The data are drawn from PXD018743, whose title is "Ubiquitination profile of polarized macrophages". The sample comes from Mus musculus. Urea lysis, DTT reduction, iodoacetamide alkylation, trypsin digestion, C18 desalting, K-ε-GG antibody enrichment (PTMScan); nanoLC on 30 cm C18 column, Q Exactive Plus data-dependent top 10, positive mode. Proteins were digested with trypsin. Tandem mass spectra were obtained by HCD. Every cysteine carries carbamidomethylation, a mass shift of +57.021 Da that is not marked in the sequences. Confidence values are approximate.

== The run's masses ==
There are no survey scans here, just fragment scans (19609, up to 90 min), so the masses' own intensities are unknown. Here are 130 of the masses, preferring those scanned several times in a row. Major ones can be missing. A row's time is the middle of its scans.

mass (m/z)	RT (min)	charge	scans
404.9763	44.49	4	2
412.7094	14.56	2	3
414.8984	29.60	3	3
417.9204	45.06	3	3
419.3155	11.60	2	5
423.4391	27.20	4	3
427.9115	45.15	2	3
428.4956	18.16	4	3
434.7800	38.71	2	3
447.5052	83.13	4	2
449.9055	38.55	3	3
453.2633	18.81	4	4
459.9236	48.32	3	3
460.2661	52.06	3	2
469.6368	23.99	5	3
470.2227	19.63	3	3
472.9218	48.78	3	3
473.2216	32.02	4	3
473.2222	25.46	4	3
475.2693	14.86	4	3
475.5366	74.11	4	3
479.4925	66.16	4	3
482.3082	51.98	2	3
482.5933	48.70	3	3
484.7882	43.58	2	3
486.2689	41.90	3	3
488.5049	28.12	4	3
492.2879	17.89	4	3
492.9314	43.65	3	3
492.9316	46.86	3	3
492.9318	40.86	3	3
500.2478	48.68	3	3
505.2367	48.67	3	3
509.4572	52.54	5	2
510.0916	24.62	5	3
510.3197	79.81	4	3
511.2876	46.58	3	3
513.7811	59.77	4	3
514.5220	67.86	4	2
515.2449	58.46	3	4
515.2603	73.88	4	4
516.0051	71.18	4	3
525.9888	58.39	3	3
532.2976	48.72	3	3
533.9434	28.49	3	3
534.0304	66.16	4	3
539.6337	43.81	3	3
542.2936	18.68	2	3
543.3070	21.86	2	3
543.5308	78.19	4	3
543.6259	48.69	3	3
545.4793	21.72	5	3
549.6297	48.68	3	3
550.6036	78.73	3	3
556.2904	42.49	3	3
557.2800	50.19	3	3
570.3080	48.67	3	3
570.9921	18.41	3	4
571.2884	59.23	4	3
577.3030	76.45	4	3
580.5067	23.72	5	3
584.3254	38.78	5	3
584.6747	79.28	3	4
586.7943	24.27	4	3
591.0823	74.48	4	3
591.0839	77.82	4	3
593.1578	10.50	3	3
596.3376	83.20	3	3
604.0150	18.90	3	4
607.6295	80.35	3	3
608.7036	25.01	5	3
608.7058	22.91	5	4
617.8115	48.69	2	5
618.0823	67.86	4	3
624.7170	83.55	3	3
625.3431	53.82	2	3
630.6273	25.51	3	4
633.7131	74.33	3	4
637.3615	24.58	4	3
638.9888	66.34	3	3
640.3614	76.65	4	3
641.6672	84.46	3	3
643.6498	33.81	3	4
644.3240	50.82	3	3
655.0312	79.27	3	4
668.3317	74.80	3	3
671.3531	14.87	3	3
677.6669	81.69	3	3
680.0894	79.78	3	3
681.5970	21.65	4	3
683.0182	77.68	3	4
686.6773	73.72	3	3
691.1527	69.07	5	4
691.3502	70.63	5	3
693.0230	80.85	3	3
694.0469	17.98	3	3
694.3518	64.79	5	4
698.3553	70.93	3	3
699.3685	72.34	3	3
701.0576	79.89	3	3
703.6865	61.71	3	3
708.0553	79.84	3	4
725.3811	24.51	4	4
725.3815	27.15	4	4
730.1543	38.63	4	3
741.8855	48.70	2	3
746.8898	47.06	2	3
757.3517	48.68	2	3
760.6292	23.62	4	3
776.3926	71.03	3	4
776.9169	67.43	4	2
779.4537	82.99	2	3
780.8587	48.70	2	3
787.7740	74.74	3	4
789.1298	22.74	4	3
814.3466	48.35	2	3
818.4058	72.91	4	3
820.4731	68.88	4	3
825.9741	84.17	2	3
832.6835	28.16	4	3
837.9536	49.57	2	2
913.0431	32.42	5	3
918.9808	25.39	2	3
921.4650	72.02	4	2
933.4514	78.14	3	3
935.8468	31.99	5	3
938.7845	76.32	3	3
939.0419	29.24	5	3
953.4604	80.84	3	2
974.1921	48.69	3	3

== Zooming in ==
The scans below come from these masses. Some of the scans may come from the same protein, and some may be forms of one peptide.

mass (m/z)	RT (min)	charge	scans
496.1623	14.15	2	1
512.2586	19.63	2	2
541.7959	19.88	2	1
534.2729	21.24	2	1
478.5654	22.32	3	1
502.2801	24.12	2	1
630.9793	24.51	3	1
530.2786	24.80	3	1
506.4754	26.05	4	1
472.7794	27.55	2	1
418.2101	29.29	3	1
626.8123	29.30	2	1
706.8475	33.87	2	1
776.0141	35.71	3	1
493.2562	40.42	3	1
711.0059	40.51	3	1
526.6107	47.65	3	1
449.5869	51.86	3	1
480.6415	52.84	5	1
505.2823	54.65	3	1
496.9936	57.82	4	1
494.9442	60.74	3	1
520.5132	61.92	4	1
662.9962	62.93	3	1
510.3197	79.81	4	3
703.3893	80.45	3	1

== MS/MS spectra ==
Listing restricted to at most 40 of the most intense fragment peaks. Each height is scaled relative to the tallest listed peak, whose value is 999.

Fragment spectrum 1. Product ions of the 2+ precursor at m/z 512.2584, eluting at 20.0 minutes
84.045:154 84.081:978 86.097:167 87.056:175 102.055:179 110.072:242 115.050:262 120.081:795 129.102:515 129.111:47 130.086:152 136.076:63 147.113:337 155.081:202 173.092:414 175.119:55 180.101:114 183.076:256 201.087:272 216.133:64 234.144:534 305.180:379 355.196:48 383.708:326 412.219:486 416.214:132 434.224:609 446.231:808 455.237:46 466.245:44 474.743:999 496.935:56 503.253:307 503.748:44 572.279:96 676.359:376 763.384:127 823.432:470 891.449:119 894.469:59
Matches:
* EAFK[+114.0429]EASK | 99%
Identified fragments: 84.045 E-18 immonium, 84.081 K-17 immonium, 102.055 a1, 120.081 F immonium, 129.102 y1-18, 130.086 y1-17, 147.113 y1, 173.092 a2, 183.076 b2-18, 201.087 b2, 216.133 y2-18, 234.144 y2, 305.180 y3, 412.219 y6^2, 416.214 y4-18, 434.224 y4, 503.253 p-18^2, 503.748 p-17^2, 572.279 b4-18, 676.359 y5, 823.432 y6, 894.469 y7

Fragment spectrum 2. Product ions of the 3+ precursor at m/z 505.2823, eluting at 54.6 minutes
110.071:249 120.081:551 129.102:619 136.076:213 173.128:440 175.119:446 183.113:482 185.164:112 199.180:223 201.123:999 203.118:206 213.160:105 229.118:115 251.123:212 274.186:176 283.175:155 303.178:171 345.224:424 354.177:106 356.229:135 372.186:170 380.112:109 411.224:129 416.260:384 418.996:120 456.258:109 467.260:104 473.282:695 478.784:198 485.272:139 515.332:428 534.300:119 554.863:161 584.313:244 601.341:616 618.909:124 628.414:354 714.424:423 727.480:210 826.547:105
Matches:
* EVSLEK[+114.0429]LQQAVR | 99%
Identified fragments: 175.119 y1, 201.123 a2, 229.118 b2, 274.186 y2, 345.224 y3, 354.177 int(EK[+114.0429]-18), 356.229 int(K[+114.0429]L), 372.186 int(EK[+114.0429]), 411.224 b4-18, 456.258 y4-17, 467.260 int(LEK[+114.0429]-18), 473.282 y4, 478.784 y7^2, 485.272 int(LEK[+114.0429]), 534.300 y8-18^2, 584.313 y5-17, 601.341 y5, 714.424 y6

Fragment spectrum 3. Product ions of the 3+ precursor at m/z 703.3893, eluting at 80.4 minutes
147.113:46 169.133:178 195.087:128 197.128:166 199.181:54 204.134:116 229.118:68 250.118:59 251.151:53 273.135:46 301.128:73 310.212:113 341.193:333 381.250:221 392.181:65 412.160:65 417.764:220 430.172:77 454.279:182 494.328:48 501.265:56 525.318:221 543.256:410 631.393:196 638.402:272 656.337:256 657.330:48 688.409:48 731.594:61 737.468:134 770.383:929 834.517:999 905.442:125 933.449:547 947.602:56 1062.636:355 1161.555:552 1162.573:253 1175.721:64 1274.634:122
Matches:
* HYELLNYIDLPVLAIHGK | 99%
Identified fragments: 147.113 y1, 169.133 int(PV-28), 195.087 int(HG), 197.128 int(PV), 204.134 y2, 229.118 int(ID), 251.151 int(IH), 273.135 a2, 301.128 b2, 310.212 int(LPV), 341.193 y3, 381.250 int(PVLA), 392.181 int(YID), 412.160 b3-18, 417.764 y8^2, 430.172 b3, 454.279 y4, 525.318 y5, 543.256 b4, 631.393 int(PVLAIH), 638.402 y6, 656.337 b5, 737.468 y7, 770.383 b6, 834.517 y8, 933.449 b7, 947.602 y9, 1062.636 y10, 1161.555 b9, 1175.721 y11, 1274.634 b10

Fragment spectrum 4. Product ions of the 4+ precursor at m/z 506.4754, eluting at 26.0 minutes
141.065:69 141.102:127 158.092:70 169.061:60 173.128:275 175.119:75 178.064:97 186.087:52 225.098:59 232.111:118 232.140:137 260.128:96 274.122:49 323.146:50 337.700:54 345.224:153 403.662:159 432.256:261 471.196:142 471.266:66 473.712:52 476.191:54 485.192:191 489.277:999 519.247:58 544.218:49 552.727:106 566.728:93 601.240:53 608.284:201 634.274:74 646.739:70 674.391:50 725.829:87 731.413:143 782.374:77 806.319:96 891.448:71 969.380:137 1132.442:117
Matches:
* ANHSHSGDYYCK[+114.0429]GSLGR | 99%
Identified fragments: 158.092 a2, 169.061 b2-17, 175.119 y1, 186.087 b2, 225.098 int(HS), 232.140 y2, 274.122 b5^2, 323.146 b3, 345.224 y3, 403.662 b8^2, 432.256 y4, 471.266 y5-18, 476.191 b9-18^2, 485.192 b9^2, 489.277 y5, 519.247 y8-17^2, 566.728 b10^2, 634.274 b6, 646.739 b11^2, 731.413 y6, 806.319 b8, 891.448 y7, 969.380 b9, 1132.442 b10

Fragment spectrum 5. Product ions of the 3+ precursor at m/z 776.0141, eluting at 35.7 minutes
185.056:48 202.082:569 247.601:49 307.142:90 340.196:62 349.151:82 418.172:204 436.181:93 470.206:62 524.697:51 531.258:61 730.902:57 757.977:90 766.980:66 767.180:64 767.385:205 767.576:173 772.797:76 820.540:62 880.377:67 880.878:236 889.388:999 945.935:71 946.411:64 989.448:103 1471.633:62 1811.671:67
Matches:
* SNFSIPK[+114.0429]ANHSHSGDYYCK | 90%
Identified fragments: 185.056 b2-17, 202.082 b2, 307.142 y2, 340.196 int(PK[+114.0429]), 349.151 b3, 418.172 b4-18, 436.181 b4, 470.206 y3, 531.258 b5-18, 880.377 y14-18^2, 880.878 y14-17^2, 889.388 y14^2, 945.935 y15^2, 989.448 y16^2

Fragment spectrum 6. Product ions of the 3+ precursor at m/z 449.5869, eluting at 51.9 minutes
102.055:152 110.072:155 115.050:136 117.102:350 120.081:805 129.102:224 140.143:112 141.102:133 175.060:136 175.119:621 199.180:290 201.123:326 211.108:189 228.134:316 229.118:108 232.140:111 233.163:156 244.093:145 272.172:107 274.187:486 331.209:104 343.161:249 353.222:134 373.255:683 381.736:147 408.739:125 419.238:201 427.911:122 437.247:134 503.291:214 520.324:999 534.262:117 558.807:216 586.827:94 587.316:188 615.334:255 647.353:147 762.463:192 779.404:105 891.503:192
Matches:
* VQDLEK[+114.0429]FVVR | 99%
Identified fragments: 102.055 E immonium, 120.081 F immonium, 175.119 y1, 201.123 int(DL-28), 211.108 b2-17, 228.134 b2, 229.118 int(DL), 244.093 int(QD), 274.187 y2, 343.161 b3, 373.255 y3, 381.736 y5^2, 437.247 y6-18^2, 520.324 y4, 615.334 y9-18^2, 762.463 y5, 891.503 y6

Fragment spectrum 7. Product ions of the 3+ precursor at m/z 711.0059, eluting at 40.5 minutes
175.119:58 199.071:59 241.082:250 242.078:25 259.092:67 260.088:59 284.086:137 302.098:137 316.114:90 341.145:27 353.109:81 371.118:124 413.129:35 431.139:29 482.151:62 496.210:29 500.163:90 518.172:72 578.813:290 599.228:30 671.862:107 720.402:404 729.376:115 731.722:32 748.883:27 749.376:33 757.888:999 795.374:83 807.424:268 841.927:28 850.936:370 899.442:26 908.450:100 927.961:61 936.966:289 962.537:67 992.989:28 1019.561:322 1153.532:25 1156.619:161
Matches:
* [+42.0106]-SEGDSVGDSVHGK[+114.0429]PSVVYR | 99%
Identified fragments: 175.119 y1, 241.082 b2-18, 242.078 int(GDS-18), 259.092 b2, 260.088 int(GDS), 284.086 int(EGD-18), 302.098 int(EGD), 316.114 b3, 413.129 b4-18, 431.139 b4, 500.163 b5-18, 518.172 b5, 578.813 y9^2, 599.228 b6-18, 671.862 y11^2, 720.402 y6, 729.376 y12^2, 748.883 y13-18^2, 749.376 y13-17^2, 757.888 y13^2, 807.424 y14^2, 841.927 y15-18^2, 850.936 y15^2, 899.442 y16-18^2, 908.450 y16^2, 927.961 y17-18^2, 936.966 y17^2, 962.537 y7, 1019.561 y8, 1156.619 y9

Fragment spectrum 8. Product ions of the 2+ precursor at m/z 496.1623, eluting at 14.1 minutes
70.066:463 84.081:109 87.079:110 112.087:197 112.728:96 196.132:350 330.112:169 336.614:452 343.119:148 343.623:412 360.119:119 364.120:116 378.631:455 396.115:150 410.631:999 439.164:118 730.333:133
Matches: unknown

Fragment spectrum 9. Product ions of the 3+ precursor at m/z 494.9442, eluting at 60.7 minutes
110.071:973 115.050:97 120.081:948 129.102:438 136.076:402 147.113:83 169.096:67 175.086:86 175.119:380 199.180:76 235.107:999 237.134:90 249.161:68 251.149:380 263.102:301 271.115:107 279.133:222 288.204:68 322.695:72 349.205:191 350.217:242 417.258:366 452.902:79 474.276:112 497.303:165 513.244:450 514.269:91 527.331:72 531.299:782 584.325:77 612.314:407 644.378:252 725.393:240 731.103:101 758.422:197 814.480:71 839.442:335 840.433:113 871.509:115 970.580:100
Matches:
* DFLHVLNLNK[+114.0429]R | 99%
Identified fragments: 110.071 H immonium, 120.081 F immonium, 175.119 y1, 235.107 a2, 237.134 int(HV), 251.149 int(LH), 263.102 b2, 322.695 y4^2, 350.217 int(LHV), 417.258 y2, 513.244 b4, 514.269 y3-17, 531.299 y3, 612.314 b5, 644.378 y4, 725.393 b6, 758.422 y5, 839.442 b7, 871.509 y6, 970.580 y7

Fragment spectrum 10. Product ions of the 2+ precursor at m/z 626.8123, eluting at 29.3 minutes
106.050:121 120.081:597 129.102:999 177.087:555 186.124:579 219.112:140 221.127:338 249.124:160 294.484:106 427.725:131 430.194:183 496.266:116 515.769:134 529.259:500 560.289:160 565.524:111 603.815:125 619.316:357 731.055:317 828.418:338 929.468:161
Matches:
* GKEDVGK[+114.0429]TFAS | 99%
Identified fragments: 106.050 y1, 120.081 F immonium, 177.087 y2, 186.124 b2, 219.112 int(FA), 221.127 int(TF-28), 249.124 int(TF), 430.194 b4, 529.259 b5, 828.418 b7, 929.468 b8

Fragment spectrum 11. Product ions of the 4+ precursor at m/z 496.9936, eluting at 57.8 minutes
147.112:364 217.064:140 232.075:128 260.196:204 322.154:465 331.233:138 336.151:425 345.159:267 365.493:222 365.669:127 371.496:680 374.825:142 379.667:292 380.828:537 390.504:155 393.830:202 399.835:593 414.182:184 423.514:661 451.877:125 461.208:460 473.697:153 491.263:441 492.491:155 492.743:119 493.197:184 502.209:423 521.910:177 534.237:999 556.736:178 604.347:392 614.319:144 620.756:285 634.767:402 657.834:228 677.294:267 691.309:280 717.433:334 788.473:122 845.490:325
Matches:
* M[+15.9949]S[-18.0106]IFGHSMGGHGALICALK | 80%
Identified fragments: 147.112 y1, 217.064 b2, 232.075 int(CA), 260.196 y2, 331.233 y3, 336.151 b6^2, 345.159 int(ICA), 379.667 b7^2, 380.828 b11^3, 399.835 b12^3, 423.514 b13^3, 461.208 b14^3, 473.697 b9^2, 491.263 y4, 492.491 p-18^4, 492.743 p-18^4 M+1, 502.209 b10^2, 534.237 b5, 604.347 y5, 614.319 y12^2, 634.767 b13^2, 657.834 y13^2, 691.309 b14^2, 717.433 y6, 788.473 y7, 845.490 y8

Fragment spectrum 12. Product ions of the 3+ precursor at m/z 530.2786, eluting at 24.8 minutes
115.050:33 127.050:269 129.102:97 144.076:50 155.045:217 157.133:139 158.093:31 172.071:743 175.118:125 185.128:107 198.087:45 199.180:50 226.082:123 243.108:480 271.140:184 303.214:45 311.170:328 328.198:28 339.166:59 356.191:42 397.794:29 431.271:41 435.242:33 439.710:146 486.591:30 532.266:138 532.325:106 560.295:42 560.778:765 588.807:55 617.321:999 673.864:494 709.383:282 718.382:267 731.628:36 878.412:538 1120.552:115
Matches:
* NGATHYWTLEKLR | 45%
Identified fragments: 144.076 a2, 155.045 b2-17, 158.093 y1-17, 172.071 b2, 175.118 y1, 226.082 b3-17, 243.108 b3, 673.864 y10^2, 709.383 y11^2

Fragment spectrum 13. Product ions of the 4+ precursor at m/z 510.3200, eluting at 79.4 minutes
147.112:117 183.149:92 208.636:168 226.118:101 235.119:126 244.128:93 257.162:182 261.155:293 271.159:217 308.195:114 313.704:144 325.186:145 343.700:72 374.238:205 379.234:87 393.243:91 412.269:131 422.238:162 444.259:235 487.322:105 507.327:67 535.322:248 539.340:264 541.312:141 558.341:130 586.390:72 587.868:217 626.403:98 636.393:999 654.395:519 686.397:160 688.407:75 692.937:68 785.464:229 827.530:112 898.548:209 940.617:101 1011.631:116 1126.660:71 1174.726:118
Matches:
* FKAPPILPPHLLQVILNK | 99%
Identified fragments: 147.112 y1, 235.119 int(PH), 244.128 y2-17, 261.155 y2, 271.159 b5^2, 308.195 int(PPI), 374.238 y3, 379.234 int(APPI), 444.259 b4, 487.322 y4, 539.340 y9^2, 541.312 b5, 558.341 int(PPHLL), 586.390 y5, 587.868 y10^2, 626.403 a6, 636.393 y11^2, 654.395 b6, 686.397 int(PPHLLQ), 688.407 int(PHLLQV), 692.937 y12^2, 827.530 y7, 940.617 y8, 1174.726 y10

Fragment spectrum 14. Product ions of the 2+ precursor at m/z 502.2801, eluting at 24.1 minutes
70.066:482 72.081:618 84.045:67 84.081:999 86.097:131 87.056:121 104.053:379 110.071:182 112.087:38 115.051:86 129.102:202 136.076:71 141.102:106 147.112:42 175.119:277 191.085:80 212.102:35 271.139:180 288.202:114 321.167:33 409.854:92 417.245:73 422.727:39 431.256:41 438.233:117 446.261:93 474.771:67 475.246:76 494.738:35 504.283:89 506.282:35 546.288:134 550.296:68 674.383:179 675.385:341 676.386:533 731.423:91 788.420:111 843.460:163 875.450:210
Matches:
* KSK[+114.0429]EEIR | 99%
Identified fragments: 84.045 E-18 immonium, 84.081 K-17 immonium, 86.097 L/I immonium, 112.087 R-17 immonium, 175.119 y1, 288.202 y2, 417.245 y3, 438.233 y6^2, 546.288 y4, 788.420 y5, 875.450 y6

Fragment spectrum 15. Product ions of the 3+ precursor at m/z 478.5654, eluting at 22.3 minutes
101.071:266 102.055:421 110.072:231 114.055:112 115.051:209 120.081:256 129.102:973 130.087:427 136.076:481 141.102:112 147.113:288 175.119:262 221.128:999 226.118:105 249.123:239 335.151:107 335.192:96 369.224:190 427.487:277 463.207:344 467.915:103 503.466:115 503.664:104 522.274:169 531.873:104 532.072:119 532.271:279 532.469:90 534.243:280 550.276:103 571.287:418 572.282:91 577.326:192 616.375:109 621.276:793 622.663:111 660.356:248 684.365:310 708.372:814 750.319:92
Matches:
* K[+114.0429]QAELESAQCR | 99%
Identified fragments: 101.071 Q immonium, 102.055 E immonium, 175.119 y1, 335.151 y2, 463.207 y3, 534.243 y4, 550.276 b9^2, 571.287 b4, 621.276 y5, 684.365 b5, 750.319 y6

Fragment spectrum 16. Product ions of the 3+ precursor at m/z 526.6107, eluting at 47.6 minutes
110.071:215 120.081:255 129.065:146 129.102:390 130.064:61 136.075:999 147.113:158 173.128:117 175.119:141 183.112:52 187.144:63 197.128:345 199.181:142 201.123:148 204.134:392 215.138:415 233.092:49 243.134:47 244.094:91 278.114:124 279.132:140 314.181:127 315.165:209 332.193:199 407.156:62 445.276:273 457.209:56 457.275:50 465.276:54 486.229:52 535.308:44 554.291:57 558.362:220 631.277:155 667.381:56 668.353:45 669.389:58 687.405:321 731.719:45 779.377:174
Matches:
* EIYNEK[+114.0429]ELLQGK | 99%
Identified fragments: 129.102 y1-18, 136.075 Y immonium, 147.113 y1, 204.134 y2, 215.138 a2, 243.134 b2, 244.094 int(NE), 278.114 int(YN), 314.181 y3-18, 315.165 y3-17, 332.193 y3, 407.156 int(YNE), 445.276 y4, 465.276 y7^2, 486.229 int(NEK[+114.0429]), 558.362 y5, 631.277 b5-18, 668.353 y10^2, 669.389 y6-18, 687.405 y6

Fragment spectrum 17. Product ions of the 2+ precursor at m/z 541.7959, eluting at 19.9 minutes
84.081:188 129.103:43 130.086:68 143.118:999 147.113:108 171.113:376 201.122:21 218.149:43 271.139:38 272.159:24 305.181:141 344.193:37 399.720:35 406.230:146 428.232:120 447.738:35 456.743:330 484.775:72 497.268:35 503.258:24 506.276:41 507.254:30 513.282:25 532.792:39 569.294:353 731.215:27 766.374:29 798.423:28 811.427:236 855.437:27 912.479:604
Matches:
* AVTK[+114.0429]YTSAK | 99%
Identified fragments: 84.081 K-17 immonium, 129.103 y1-18, 130.086 y1-17, 143.118 a2, 147.113 y1, 171.113 b2, 201.122 y2-17, 218.149 y2, 272.159 b3, 305.181 y3, 344.193 int(TK[+114.0429]), 406.230 y4, 447.738 y7-18^2, 456.743 y7^2, 497.268 b4-17, 506.276 y8^2, 507.254 int(TK[+114.0429]Y), 532.792 p-18^2, 569.294 y5, 811.427 y6, 912.479 y7

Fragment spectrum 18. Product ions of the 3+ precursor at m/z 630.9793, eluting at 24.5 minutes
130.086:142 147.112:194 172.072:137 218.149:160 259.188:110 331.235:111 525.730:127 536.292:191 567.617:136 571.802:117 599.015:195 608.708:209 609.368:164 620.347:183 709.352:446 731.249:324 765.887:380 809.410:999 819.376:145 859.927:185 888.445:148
Matches: unknown

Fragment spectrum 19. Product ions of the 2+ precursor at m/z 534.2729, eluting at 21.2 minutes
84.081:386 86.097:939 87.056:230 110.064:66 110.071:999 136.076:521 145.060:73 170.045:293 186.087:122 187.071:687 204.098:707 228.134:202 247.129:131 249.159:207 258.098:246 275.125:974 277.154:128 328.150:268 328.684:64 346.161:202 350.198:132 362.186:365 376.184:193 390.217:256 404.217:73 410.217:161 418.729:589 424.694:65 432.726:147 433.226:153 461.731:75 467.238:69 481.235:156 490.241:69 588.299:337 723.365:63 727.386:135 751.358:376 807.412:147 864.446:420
Matches:
* HHAK[+114.0429]YLNA | 99%
Identified fragments: 86.097 L/I immonium, 87.056 N immonium, 110.071 H immonium, 136.076 Y immonium, 186.087 y2-18, 187.071 y2-17, 204.098 y2, 228.134 int(LN), 247.129 a2, 249.159 int(YL-28), 275.125 b2, 277.154 int(YL), 328.150 b3-18, 346.161 b3, 376.184 b5^2, 432.726 b6^2, 433.226 b6^2 M+1, 481.235 b7-17^2, 588.299 b4, 723.365 a5, 751.358 b5, 864.446 b6

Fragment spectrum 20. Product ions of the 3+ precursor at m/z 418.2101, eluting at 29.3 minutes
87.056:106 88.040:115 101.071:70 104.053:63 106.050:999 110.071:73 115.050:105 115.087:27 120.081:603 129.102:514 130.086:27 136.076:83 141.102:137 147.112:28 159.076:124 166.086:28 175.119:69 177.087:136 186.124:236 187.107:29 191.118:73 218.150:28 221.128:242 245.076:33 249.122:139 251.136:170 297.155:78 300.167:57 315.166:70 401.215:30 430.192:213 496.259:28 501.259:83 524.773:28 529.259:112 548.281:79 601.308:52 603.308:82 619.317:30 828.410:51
The same neutral mass as scan 10, in a different charge state and at about the same time. Shared peaks include that scan's b2, b4, b5, b7, y1 and y2.
Matches:
* GKEDVGK[+114.0429]TFAS | 99%
Identified fragments: 88.040 y1-18, 106.050 y1, 120.081 F immonium, 159.076 y2-18, 177.087 y2, 186.124 b2, 221.128 int(TF-28), 245.076 int(ED), 249.122 int(TF), 297.155 b3-18, 300.167 int(GK[+114.0429]), 315.166 b3, 401.215 int(GK[+114.0429]T), 430.192 b4, 529.259 b5, 548.281 int(GK[+114.0429]TF), 828.410 b7

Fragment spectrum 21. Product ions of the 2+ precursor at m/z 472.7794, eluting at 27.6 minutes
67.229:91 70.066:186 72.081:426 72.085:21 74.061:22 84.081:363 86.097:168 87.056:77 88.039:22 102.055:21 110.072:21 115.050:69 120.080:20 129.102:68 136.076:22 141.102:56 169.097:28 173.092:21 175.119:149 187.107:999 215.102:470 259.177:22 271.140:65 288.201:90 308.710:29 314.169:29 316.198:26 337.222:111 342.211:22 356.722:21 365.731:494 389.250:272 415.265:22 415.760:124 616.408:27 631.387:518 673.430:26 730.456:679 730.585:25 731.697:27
Matches:
* DVVK[+114.0429]TIR | 99%
Identified fragments: 72.081 V immonium, 74.061 T immonium, 86.097 L/I immonium, 88.039 a1, 175.119 y1, 187.107 a2, 215.102 b2, 288.201 y2, 314.169 b3, 316.198 y4^2, 342.211 int(VK[+114.0429]), 356.722 y5-18^2, 365.731 y5^2, 389.250 y3, 415.265 y6^2, 631.387 y4, 730.456 y5

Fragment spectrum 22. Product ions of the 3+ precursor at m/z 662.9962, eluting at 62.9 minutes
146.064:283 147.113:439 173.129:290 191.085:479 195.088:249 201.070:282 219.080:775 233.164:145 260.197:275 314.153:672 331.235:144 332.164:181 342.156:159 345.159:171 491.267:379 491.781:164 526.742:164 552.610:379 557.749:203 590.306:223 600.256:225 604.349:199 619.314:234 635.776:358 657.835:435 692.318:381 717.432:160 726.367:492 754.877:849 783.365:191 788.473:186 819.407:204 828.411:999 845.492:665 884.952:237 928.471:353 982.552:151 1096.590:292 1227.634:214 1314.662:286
Matches:
* MSIFGHSMGGHGALICALK | 99%
Identified fragments: 147.113 y1, 191.085 a2, 195.088 int(GH), 201.070 b2-18, 219.080 b2, 260.197 y2, 314.153 b3-18, 331.235 y3, 332.164 b3, 342.156 int(FGH), 345.159 int(ICA), 491.267 y4, 491.781 y9^2, 552.610 y16^3, 590.306 y17^3, 600.256 b12^2, 604.349 y5, 619.314 y18^3, 635.776 b13^2, 657.835 y13^2, 692.318 b14^2, 717.432 y6, 726.367 y14^2, 754.877 y15^2, 788.473 y7, 819.407 y16-18^2, 828.411 y16^2, 845.492 y8, 884.952 y17^2, 928.471 y18^2, 982.552 y9, 1096.590 y11, 1227.634 y12, 1314.662 y13

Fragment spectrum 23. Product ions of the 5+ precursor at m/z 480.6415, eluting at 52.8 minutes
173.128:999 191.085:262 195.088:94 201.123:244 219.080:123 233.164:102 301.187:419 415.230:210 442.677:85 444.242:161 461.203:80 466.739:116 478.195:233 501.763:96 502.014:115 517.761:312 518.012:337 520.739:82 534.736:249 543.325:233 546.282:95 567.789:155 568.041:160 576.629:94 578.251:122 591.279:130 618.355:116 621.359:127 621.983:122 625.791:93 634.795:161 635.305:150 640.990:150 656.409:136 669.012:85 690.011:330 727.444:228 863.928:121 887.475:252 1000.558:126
Matches:
* MSIFGHSM[+15.9949]GGHGALICALKNPGK | 98%
Identified fragments: 191.085 a2, 219.080 b2, 301.187 y3, 415.230 y4, 444.242 y8^2, 543.325 y5, 621.359 y12^2, 621.983 y18^3, 640.990 y19^3, 656.409 y6, 690.011 y20^3, 727.444 y7, 887.475 y8, 1000.558 y9

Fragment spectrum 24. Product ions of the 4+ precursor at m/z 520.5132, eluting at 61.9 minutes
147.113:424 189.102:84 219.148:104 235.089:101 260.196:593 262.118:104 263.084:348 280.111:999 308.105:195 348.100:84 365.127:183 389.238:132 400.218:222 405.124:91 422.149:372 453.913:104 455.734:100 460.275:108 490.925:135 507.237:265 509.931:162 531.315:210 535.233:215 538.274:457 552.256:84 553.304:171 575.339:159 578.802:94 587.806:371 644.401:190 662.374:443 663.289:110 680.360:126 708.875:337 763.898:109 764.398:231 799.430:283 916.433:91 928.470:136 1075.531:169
Matches:
* CFGGLQK[+114.0429]VFEHSSVELK | 99%
Identified fragments: 147.113 y1, 260.196 y2, 262.118 int(FGG), 280.111 a2, 308.105 b2, 365.127 b3, 389.238 y3, 400.218 y7^2, 422.149 b4, 455.734 y8-18^2, 507.237 a5, 535.233 b5, 538.274 y9^2, 553.304 y13^3, 575.339 y5, 578.802 y10-18^2, 587.806 y10^2, 662.374 y6, 663.289 b6, 708.875 y11^2, 763.898 y12-18^2, 764.398 y12-17^2, 799.430 y7, 928.470 y8, 1075.531 y9

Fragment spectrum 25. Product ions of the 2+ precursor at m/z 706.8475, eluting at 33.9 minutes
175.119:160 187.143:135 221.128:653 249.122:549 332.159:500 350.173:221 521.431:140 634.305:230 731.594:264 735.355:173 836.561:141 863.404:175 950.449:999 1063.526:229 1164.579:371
Matches:
* TFTISQTGK[+114.0429]CR | 90%
Identified fragments: 175.119 y1, 221.128 a2, 249.122 b2, 332.159 b3-18, 350.173 b3, 634.305 y4, 735.355 y5, 863.404 y6, 950.449 y7, 1063.526 y8, 1164.579 y9

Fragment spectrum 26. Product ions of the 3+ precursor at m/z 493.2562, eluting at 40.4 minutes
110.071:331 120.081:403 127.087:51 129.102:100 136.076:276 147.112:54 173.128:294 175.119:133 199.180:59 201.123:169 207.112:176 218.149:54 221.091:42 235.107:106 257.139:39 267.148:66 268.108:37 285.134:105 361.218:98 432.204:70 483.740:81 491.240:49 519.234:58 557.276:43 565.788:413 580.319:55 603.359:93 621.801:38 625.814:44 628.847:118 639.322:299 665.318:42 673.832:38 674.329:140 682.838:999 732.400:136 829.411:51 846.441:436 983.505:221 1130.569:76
Matches:
* ISFFHNEK[+114.0429]SVR | 99%
Identified fragments: 110.071 H immonium, 120.081 F immonium, 173.128 a2, 175.119 y1, 201.123 b2, 207.112 int(SF-28), 235.107 int(SF), 257.139 int(FH-28), 285.134 int(FH), 361.218 y3, 432.204 int(FFH), 483.740 y7-17^2, 519.234 int(SFFH), 557.276 y8-17^2, 565.788 y8^2, 603.359 y4, 639.322 y9^2, 673.832 y10-18^2, 674.329 y10-17^2, 682.838 y10^2, 732.400 y5, 829.411 y6-17, 846.441 y6, 983.505 y7, 1130.569 y8

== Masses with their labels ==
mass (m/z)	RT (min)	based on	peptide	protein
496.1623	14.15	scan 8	not assigned	-
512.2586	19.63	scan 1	EAFK[+114.0429]EASK	Trabd
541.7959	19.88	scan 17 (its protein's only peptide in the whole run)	AVTK[+114.0429]YTSAK	H2bc12 (or a close relative) (rests on one peptide)
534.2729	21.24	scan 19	HHAK[+114.0429]YLNA	Esd
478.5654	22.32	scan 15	K[+114.0429]QAELESAQCR	Rfwd3
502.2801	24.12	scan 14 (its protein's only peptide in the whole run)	KSK[+114.0429]EEIR	Dnajc25 (rests on one peptide)
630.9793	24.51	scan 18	not assigned	-
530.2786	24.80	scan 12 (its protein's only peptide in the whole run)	NGATHYWTLEKLR (only a guess)	Kif1a, if the peptide is right (rests on one peptide)
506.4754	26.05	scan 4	ANHSHSGDYYCK[+114.0429]GSLGR	Fcgr2
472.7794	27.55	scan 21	DVVK[+114.0429]TIR	Trabd
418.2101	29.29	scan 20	GKEDVGK[+114.0429]TFAS	Rer1
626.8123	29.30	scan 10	GKEDVGK[+114.0429]TFAS	Rer1
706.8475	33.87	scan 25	TFTISQTGK[+114.0429]CR	Rfwd3
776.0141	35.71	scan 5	SNFSIPK[+114.0429]ANHSHSGDYYCK	Fcgr2 (or a close relative)
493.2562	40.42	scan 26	ISFFHNEK[+114.0429]SVR	Fcgr2 (or a close relative)
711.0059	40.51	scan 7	[+42.0106]-SEGDSVGDSVHGK[+114.0429]PSVVYR	Rer1
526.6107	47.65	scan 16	EIYNEK[+114.0429]ELLQGK	Eif3e
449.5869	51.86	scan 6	VQDLEK[+114.0429]FVVR	Rfwd3
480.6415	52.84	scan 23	MSIFGHSM[+15.9949]GGHGALICALKNPGK	Esd
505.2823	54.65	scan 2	EVSLEK[+114.0429]LQQAVR	Trabd
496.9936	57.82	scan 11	M[+15.9949]S[-18.0106]IFGHSMGGHGALICALK (uncertain)	Esd, if the peptide is right
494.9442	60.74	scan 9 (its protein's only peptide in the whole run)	DFLHVLNLNK[+114.0429]R	Narf (rests on one peptide)
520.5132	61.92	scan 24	CFGGLQK[+114.0429]VFEHSSVELK	Esd
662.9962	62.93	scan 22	MSIFGHSMGGHGALICALK	Esd
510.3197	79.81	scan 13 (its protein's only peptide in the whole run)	FKAPPILPPHLLQVILNK	Prkab1 (rests on one peptide)
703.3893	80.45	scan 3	HYELLNYIDLPVLAIHGK	Ddx18

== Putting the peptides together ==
- Scans 1, 2 and 21: 3 peptides of TraB domain-containing protein (Trabd, Q99JY4). These scans cover residues 89-95, 127-138 and 172-179 of its 376 residues.
- Scans 4, 5 and 26: 3 peptides of Low affinity immunoglobulin gamma Fc region receptor II (Fcgr2, P08101). These scans cover residues 149-159 and 165-188 of its 330 residues. 2 of the peptides could also come from a close relative.
- Scans 6, 15 and 25: 3 peptides of E3 ubiquitin-protein ligase RFWD3 (Rfwd3, Q8CIK8). These scans cover residues 371-381, 398-407 and 441-451 of its 774 residues.
- Scans 7, 10 and 20: 2 peptides of Protein RER1 (Rer1, Q9CQU3). These scans cover residues 2-20 and 186-196 of its 196 residues.
- Scans 19, 22, 23 and 24: 4 peptides of S-formylglutathione hydrolase (Esd, Q9R0P3). These scans cover residues 11-27, 143-165 and 275-282 of its 282 residues. Scan 11 may belong here too.